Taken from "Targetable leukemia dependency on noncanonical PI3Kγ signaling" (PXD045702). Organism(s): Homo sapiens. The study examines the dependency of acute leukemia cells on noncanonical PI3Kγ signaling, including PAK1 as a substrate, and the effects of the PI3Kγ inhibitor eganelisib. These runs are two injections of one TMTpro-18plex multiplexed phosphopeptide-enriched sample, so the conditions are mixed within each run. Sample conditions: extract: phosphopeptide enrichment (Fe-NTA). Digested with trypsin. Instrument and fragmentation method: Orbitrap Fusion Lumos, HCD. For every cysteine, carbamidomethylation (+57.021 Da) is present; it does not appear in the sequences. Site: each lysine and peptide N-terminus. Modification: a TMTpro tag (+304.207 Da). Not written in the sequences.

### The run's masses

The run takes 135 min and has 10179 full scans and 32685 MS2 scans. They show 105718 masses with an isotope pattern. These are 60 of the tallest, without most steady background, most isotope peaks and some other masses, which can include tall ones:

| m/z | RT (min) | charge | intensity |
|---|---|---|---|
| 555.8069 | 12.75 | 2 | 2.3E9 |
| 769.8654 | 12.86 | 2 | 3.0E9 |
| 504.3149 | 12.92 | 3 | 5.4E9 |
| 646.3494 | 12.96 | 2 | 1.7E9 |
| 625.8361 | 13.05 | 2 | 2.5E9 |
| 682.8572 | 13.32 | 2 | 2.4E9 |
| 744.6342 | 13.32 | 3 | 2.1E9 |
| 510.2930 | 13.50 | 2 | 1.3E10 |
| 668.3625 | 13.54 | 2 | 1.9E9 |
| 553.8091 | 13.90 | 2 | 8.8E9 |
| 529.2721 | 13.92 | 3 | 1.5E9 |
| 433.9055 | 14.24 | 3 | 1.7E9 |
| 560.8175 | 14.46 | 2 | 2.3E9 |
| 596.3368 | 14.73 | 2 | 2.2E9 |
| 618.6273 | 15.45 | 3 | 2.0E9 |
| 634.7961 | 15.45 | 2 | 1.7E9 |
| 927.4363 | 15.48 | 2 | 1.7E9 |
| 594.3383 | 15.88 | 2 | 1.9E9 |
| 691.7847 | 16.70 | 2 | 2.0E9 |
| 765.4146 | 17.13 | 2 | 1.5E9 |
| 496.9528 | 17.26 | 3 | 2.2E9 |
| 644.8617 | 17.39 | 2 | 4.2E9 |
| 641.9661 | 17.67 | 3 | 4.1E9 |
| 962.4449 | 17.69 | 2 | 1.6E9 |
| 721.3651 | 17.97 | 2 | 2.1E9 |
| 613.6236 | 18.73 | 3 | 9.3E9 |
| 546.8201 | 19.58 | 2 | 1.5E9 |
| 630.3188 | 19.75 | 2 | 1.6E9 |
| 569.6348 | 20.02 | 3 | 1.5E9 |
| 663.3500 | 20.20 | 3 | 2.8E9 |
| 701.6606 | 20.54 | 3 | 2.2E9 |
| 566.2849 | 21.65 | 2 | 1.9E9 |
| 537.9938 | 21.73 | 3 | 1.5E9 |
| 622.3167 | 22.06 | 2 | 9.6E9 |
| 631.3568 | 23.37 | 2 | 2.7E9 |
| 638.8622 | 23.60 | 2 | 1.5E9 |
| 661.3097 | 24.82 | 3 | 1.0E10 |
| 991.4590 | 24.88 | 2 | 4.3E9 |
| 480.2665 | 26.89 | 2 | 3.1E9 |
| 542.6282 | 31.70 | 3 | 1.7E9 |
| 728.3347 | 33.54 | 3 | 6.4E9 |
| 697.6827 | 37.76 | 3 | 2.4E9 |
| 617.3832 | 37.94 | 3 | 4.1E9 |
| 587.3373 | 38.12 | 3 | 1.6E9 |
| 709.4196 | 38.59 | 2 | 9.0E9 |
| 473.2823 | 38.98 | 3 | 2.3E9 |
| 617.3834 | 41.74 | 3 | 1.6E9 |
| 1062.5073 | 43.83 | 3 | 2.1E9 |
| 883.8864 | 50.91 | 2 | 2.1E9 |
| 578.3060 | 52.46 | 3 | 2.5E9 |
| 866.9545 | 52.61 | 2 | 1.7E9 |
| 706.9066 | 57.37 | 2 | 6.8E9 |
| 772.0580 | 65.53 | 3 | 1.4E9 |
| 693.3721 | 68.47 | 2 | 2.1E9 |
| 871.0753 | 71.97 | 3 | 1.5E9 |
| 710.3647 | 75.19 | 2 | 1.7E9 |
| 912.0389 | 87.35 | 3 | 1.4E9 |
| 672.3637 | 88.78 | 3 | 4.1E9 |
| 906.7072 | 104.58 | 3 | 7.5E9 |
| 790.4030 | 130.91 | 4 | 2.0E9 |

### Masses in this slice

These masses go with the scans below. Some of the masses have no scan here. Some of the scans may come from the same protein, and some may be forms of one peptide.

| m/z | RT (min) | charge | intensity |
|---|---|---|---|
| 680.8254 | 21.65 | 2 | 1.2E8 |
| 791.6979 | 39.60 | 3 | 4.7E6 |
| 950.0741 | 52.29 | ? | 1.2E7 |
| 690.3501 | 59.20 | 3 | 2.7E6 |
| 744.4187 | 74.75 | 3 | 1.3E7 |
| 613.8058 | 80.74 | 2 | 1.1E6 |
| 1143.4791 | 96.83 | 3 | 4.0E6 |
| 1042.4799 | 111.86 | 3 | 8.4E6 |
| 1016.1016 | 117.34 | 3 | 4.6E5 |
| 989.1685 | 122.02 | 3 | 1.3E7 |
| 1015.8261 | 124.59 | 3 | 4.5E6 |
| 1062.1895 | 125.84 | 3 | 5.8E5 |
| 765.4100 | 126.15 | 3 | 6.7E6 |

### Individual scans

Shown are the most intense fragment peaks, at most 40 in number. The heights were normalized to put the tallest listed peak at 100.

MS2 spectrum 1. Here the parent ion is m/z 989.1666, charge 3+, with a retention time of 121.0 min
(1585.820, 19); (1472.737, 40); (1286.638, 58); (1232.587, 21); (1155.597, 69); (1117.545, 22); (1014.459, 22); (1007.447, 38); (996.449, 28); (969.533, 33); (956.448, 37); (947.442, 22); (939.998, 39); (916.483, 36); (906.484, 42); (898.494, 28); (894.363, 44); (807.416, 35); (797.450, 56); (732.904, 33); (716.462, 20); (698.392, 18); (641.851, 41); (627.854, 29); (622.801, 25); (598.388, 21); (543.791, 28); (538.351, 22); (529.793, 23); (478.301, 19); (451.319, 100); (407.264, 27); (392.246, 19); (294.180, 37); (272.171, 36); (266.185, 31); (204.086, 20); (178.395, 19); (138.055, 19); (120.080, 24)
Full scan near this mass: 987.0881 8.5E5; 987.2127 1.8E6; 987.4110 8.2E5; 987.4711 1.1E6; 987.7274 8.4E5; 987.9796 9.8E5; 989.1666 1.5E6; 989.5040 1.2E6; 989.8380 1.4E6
Top hit: TNSAEVT[Phospho]PPVLSVMGEATPVSIEPR (90%)
Source protein: Mitotic deacetylase-associated SANT domain protein (MIDEAS, Q6PJG2)
Ion assignments: y2 272.17, PPV internal 294.18, PPVL internal 407.26, y7 797.45, b5 807.42, y8 898.49, b6 906.48, y18^2 940.00, y9 969.53, y11 1155.60, y12 1286.64, y14 1472.74, y15 1585.82

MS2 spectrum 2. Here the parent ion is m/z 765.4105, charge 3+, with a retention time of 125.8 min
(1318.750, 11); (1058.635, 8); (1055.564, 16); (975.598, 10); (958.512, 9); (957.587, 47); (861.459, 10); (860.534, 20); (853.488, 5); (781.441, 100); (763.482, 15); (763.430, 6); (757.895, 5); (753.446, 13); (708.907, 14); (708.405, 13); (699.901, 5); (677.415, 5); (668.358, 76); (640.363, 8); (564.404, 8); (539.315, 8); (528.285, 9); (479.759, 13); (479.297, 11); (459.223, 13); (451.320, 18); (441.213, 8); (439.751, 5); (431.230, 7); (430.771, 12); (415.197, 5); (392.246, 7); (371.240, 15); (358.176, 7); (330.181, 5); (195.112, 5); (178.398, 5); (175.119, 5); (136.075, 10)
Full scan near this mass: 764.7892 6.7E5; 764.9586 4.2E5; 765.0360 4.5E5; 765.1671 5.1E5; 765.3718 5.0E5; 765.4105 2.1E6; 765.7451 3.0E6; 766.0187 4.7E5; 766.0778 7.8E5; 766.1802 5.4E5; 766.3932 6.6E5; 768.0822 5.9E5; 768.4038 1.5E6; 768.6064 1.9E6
Top hit: SFELPPYTPPPILS[Phospho]PVR (99%)
Source protein: Mitotic deacetylase-associated SANT domain protein (MIDEAS, Q6PJG2)
Ion assignments: imm Y 136.08, y1 175.12, PP internal 195.11, PPY internal 358.18, y3 371.24, b1 392.25, y8-H3PO4^2 430.77, y7^2 431.23, PPYT internal 459.22, y9-H3PO4^2 479.30, y8^2 479.76, y9^2 528.29, b2 539.32, a3 640.36, b3 668.36, y13-H3PO4^2 708.41, y13-H3PO4^2 M+1 708.91, a4 753.45, b4-H2O 763.43, y7-H3PO4 763.48, b4 781.44, y8-H3PO4 860.53, y7 861.46, y9-H3PO4 957.59, y8 958.51, y9 1055.56, y10-H3PO4 1058.64, y12-H3PO4 1318.75

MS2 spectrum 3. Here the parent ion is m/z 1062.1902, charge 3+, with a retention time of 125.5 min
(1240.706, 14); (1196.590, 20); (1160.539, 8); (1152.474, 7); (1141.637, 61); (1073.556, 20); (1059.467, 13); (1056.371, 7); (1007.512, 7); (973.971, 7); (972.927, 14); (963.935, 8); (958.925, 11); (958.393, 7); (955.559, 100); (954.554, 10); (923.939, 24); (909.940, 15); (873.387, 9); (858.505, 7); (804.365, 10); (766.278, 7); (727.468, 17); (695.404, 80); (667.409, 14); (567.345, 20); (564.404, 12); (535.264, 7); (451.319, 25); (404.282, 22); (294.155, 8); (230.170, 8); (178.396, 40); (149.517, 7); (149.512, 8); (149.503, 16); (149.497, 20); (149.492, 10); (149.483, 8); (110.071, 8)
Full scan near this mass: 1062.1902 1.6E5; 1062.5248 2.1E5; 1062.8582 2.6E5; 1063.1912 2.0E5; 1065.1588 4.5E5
Top hit: VYQPPDS[Phospho]PGYFDGHVWPMYLK (99%)
Source protein: Nicotinamide riboside kinase 1 (NMRK1, Q9NWW6)
Ion assignments: imm H 110.07, GHV internal 294.16, b1 404.28, y1 451.32, y2 564.40, b2 567.35, a3 667.41, b3 695.40, y3 727.47, y4 858.51, b14-H3PO4^2 923.94, y5 955.56, b14^2 972.93, y14^2 1007.51, b7-H3PO4 1073.56, y6 1141.64, y18-H3PO4^2 1196.59, y7 1240.71

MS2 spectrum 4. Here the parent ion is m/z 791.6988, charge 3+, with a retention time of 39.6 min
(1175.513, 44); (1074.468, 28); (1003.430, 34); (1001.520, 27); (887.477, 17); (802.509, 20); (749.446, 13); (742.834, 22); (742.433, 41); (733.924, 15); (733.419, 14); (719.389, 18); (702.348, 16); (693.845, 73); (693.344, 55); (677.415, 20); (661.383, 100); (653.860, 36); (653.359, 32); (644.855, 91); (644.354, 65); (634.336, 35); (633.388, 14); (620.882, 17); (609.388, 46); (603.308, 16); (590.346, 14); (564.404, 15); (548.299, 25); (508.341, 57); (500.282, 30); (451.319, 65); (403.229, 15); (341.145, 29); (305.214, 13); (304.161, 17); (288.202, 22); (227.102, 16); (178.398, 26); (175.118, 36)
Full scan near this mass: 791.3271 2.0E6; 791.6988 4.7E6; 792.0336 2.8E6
Top hit: ENLPENVTASES[Phospho]DAEVER (80%); ENLPENVTAS[Phospho]ESDAEVER (20%)
These differ only in where the modification sits.
Source protein: NACHT, LRR and PYD domains-containing protein 2 (NLRP2, Q9NX02)
Ion assignments, assuming the first: y1 175.12, y2 304.16, intact tag 305.21, PEN internal 341.15, y3 403.23, b2 548.30, y5 603.31, a3 633.39, b3-NH3 644.35, b3 661.38, b5 887.48, b6 1001.52, y9-H3PO4 1003.43, y10-H3PO4 1074.47, y11-H3PO4 1175.51

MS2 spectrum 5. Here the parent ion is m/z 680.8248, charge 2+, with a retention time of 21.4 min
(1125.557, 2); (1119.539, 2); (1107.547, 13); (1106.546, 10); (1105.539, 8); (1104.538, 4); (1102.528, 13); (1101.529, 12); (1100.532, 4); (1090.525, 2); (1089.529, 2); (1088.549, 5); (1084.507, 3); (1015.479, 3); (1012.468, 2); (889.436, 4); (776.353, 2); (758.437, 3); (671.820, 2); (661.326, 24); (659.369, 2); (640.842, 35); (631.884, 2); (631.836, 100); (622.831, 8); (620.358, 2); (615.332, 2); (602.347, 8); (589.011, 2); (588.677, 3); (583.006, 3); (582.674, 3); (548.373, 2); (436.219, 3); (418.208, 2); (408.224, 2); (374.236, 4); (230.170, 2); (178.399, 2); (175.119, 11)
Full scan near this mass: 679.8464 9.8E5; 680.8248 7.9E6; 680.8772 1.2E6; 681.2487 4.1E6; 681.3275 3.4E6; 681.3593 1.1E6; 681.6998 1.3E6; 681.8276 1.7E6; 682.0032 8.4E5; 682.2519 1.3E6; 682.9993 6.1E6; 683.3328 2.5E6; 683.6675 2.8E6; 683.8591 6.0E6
Top hit: S[Phospho]LDGVTNDR (99%)
Source protein: 7-dehydrocholesterol reductase (DHCR7, Q9UBM7)
Ion assignments: y1 175.12, y8-H2O^2 436.22, b3-H3PO4 602.35, prec-H3PO4^2 631.84, b4-H3PO4 659.37, y6 661.33, prec-H2O^2 671.82, b5-H3PO4 758.44, y7 776.35, y8 889.44, b8-H3PO4 1088.55

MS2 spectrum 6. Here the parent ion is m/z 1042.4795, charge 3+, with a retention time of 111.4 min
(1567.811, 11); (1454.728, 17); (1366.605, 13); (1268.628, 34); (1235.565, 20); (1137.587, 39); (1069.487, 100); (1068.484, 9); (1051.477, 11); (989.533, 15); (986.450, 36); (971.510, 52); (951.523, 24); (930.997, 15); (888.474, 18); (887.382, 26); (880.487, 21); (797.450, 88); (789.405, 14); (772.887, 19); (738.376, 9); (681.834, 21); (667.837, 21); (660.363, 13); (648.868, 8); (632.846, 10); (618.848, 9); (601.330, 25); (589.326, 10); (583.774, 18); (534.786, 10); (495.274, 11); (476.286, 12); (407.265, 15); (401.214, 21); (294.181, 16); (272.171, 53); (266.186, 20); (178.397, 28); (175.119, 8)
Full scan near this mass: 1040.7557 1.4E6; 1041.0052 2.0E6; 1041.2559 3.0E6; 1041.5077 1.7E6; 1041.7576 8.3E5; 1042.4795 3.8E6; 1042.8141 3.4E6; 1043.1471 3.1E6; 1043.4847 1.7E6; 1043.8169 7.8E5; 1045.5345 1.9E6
Top hit: TNS[Phospho]AEVT[Phospho]PPVLSVMGEAT[Phospho]PVSIEPR (50%); T[Phospho]NSAEVT[Phospho]PPVLSVMGEAT[Phospho]PVSIEPR (45%)
These differ only in where the modification sits.
Source protein: Mitotic deacetylase-associated SANT domain protein (MIDEAS, Q6PJG2)
Ion assignments, assuming the first: y1 175.12, y2 272.17, PPV internal 294.18, y3 401.21, PPVL internal 407.27, b3-H3PO4 589.33, y5 601.33, b4-H3PO4 660.36, b5-H3PO4 789.41, y7 797.45, y8-H3PO4 880.49, b5 887.38, b6-H3PO4 888.47, y18-H3PO4^2 931.00, y9-H3PO4 951.52, b6 986.45, b7-H3PO4 1069.49, y11-H3PO4 1137.59, y11 1235.57, y12-H3PO4 1268.63, y12 1366.61, y14-H3PO4 1454.73, y15-H3PO4 1567.81

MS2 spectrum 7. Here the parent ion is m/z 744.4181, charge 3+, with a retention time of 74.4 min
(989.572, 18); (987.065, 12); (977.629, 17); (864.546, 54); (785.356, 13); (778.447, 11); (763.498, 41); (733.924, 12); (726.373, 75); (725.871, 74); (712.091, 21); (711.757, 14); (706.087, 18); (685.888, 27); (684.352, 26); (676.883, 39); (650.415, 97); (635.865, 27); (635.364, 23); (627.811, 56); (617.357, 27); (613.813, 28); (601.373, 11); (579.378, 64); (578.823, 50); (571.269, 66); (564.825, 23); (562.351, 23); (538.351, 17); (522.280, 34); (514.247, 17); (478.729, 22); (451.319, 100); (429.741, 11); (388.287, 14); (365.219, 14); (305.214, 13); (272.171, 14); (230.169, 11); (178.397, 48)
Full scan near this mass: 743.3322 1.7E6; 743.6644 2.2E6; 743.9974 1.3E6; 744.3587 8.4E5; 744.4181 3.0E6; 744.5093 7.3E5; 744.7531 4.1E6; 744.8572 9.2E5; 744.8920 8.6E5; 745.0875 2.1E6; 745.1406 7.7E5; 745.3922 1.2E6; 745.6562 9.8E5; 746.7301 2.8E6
Top hit: RAS[Phospho]QEANLLTLAQK (99%)
Source protein: Mitotic deacetylase-associated SANT domain protein (MIDEAS, Q6PJG2)
Ion assignments: intact tag 305.21, b4-H3PO4^2 365.22, b5-H3PO4^2 429.74, y1 451.32, b5^2 478.73, b6^2 514.25, b7-H3PO4^2 522.28, y2-NH3 562.35, b7^2 571.27, b8-H3PO4^2 578.82, y2 579.38, b3-H3PO4 601.37, b8^2 627.81, b9-H3PO4^2 635.36, b9-H3PO4^2 M+1 635.87, y3 650.42, b9^2 684.35, b10-H3PO4^2 685.89, prec-H3PO4^3 711.76, prec-H3PO4^3 M+1 712.09, b10-H2O^2 725.87, b10-H2O^2 M+1 726.37, y4 763.50, y5 864.55, y6 977.63

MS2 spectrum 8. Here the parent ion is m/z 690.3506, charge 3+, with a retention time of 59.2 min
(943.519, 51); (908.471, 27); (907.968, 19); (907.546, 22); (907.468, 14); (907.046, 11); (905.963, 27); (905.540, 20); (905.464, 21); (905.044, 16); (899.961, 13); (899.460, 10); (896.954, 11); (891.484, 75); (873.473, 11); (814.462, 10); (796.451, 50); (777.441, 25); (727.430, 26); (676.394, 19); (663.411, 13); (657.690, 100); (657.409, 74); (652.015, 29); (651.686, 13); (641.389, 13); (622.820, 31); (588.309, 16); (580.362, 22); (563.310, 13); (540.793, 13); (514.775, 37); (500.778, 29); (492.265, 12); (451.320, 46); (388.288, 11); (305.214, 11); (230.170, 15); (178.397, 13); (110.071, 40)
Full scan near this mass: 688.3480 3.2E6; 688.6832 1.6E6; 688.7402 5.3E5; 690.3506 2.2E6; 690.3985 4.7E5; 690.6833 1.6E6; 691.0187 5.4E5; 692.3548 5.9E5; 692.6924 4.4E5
Top hit: NGSLTNHFS[Phospho]FEK (99%)
Source protein: Trifunctional purine biosynthetic protein adenosine-3 (GART, P22102)
Ion assignments: imm H 110.07, intact tag 305.21, y1 451.32, b7^2 514.78, y6-H3PO4^2 540.79, b3 563.31, y2 580.36, b8^2 588.31, b9-H3PO4^2 622.82, prec-H3PO4^3 657.69, b4 676.39, y3 727.43, b5 777.44, y4-H3PO4 796.45, b6-H2O 873.47, b6 891.48, y5-H3PO4 943.52

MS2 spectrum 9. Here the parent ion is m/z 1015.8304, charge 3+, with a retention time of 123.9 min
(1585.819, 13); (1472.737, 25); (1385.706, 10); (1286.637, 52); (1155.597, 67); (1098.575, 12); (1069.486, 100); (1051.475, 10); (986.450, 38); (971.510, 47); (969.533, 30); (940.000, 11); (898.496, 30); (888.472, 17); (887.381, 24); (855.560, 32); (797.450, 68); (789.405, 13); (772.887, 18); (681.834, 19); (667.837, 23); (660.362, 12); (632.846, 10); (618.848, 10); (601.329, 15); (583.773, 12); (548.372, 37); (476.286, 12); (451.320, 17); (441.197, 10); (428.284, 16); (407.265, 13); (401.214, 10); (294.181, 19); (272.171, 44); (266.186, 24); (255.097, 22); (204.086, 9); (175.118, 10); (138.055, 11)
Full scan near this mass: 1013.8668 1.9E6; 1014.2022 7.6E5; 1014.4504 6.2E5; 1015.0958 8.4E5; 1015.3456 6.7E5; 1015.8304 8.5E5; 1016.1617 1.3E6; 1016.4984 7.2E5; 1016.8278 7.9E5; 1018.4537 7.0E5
Top hit: TNS[Phospho]AEVT[Phospho]PPVLSVMGEATPVSIEPR (45%); T[Phospho]NSAEVT[Phospho]PPVLSVMGEATPVSIEPR (40%)
These differ only in where the modification sits.
Source protein: Mitotic deacetylase-associated SANT domain protein (MIDEAS, Q6PJG2)
Ion assignments, assuming the first: y1 175.12, y2 272.17, PPV internal 294.18, y3 401.21, PPVL internal 407.27, y5 601.33, b4-H3PO4 660.36, b5-H3PO4 789.41, y7 797.45, b5 887.38, b6-H3PO4 888.47, y8 898.50, y18^2 940.00, y9 969.53, b6 986.45, b7-H3PO4 1069.49, y10 1098.58, y11 1155.60, y12 1286.64, y13 1385.71, y14 1472.74, y15 1585.82

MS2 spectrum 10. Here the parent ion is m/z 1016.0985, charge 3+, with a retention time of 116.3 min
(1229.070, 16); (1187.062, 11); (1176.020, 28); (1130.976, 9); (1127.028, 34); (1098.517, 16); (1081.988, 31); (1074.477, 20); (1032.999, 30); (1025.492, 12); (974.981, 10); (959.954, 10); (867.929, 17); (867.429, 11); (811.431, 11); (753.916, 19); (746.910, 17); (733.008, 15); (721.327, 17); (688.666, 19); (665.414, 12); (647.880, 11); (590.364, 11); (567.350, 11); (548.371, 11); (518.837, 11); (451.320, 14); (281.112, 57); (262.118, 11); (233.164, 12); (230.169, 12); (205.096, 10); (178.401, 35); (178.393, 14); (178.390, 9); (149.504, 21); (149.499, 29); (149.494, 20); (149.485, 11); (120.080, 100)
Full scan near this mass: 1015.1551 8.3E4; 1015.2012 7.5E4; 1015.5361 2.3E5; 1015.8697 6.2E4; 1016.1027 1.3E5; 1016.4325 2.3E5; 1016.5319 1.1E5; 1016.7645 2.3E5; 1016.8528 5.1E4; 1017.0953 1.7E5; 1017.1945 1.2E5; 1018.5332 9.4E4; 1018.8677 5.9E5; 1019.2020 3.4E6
Top hit: no reliable match

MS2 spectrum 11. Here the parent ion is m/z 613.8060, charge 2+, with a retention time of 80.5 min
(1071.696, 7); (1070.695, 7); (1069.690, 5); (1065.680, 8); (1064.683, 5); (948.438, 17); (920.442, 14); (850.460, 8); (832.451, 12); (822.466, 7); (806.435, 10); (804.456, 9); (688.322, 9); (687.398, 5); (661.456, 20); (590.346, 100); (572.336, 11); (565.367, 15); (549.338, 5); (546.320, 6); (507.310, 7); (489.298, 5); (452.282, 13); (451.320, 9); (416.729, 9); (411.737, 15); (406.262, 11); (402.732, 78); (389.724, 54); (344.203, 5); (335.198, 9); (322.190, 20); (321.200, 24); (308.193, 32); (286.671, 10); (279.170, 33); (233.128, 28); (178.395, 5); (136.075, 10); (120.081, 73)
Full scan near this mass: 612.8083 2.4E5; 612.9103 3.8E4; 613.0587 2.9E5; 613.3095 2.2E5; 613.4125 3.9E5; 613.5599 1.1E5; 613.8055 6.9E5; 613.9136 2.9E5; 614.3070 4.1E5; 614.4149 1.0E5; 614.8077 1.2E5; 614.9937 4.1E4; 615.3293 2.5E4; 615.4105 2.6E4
Top hit: TTT[Phospho]PYFL (98%)
Source protein: Serine/threonine-protein phosphatase 6 catalytic subunit (PPP6C, O00743)
Ion assignments: imm F 120.08, imm Y 136.08, y2 279.17, b1 406.26, b2-H2O 489.30, b2 507.31, b3-H3PO4 590.35, b4-H3PO4 687.40, b3 688.32, b5-H3PO4 850.46, a5 920.44, b5 948.44

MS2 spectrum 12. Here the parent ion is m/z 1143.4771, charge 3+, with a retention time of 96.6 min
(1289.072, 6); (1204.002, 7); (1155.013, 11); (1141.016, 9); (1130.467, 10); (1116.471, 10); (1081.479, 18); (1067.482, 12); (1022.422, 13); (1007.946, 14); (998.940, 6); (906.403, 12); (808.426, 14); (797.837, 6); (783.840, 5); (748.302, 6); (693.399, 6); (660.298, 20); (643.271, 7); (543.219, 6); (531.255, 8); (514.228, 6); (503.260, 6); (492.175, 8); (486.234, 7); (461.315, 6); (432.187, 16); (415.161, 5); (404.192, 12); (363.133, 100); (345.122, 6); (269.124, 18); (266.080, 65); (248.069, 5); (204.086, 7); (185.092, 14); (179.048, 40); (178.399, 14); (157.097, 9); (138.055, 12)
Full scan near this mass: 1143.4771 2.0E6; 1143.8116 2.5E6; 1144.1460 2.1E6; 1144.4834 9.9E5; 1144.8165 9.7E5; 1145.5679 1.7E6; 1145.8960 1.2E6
Top hit: RYS[Phospho]DGWCEGVSSEGTGFFPGNYVEPSC (98%)
Source protein: ABI gene family member 3 (ABI3, Q9P2A4)
Ion assignments: GV internal 157.10, y1 179.05, PS internal 185.09, y2-H2O 248.07, y2 266.08, PGN internal 269.12, y3-H2O 345.12, y3 363.13, PGNY internal 432.19, b1 461.32, y4 492.18, PGNYV internal 531.26, PGNYVE internal 660.30, b3-H3PO4 693.40, b9^2 748.30, b10^2 797.84, b4-H3PO4 808.43, b4 906.40, b16-H3PO4^2 1007.95, y9 1022.42, b17-H3PO4^2 1081.48, b17^2 1130.47, b18-H3PO4^2 1155.01, b18^2 1204.00, b21-H3PO4^2 1289.07

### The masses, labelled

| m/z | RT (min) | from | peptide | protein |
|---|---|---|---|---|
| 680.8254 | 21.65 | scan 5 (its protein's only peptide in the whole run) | S[Phospho]LDGVTNDR | DHCR7 (rests on one peptide) |
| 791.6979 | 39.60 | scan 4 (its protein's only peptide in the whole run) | ENLPENVTASES[Phospho]DAEVER (site uncertain) | NLRP2 (rests on one peptide) |
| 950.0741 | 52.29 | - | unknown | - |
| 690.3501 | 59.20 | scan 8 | NGSLTNHFS[Phospho]FEK | GART |
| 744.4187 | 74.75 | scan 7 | RAS[Phospho]QEANLLTLAQK | MIDEAS |
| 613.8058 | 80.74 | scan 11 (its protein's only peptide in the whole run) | TTT[Phospho]PYFL | PPP6C (rests on one peptide) |
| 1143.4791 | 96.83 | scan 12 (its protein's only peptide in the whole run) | RYS[Phospho]DGWCEGVSSEGTGFFPGNYVEPSC | ABI3 (rests on one peptide) |
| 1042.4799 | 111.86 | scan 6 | TNS[Phospho]AEVT[Phospho]PPVLSVMGEAT[Phospho]PVSIEPR (site uncertain) | MIDEAS |
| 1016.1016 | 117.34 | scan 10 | unknown | - |
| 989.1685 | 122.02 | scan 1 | TNSAEVT[Phospho]PPVLSVMGEATPVSIEPR | MIDEAS |
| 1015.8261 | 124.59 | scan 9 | TNS[Phospho]AEVT[Phospho]PPVLSVMGEATPVSIEPR (site uncertain) | MIDEAS |
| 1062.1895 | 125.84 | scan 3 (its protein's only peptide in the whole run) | VYQPPDS[Phospho]PGYFDGHVWPMYLK | NMRK1 (rests on one peptide) |
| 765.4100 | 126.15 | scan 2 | SFELPPYTPPPILS[Phospho]PVR | MIDEAS |

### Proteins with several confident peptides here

- Scans 1, 2, 6, 7 and 9: 3 peptides of Mitotic deacetylase-associated SANT domain protein (MIDEAS, Q6PJG2). These scans cover residues 459-472, 648-664 and 698-722 of its 1045 residues.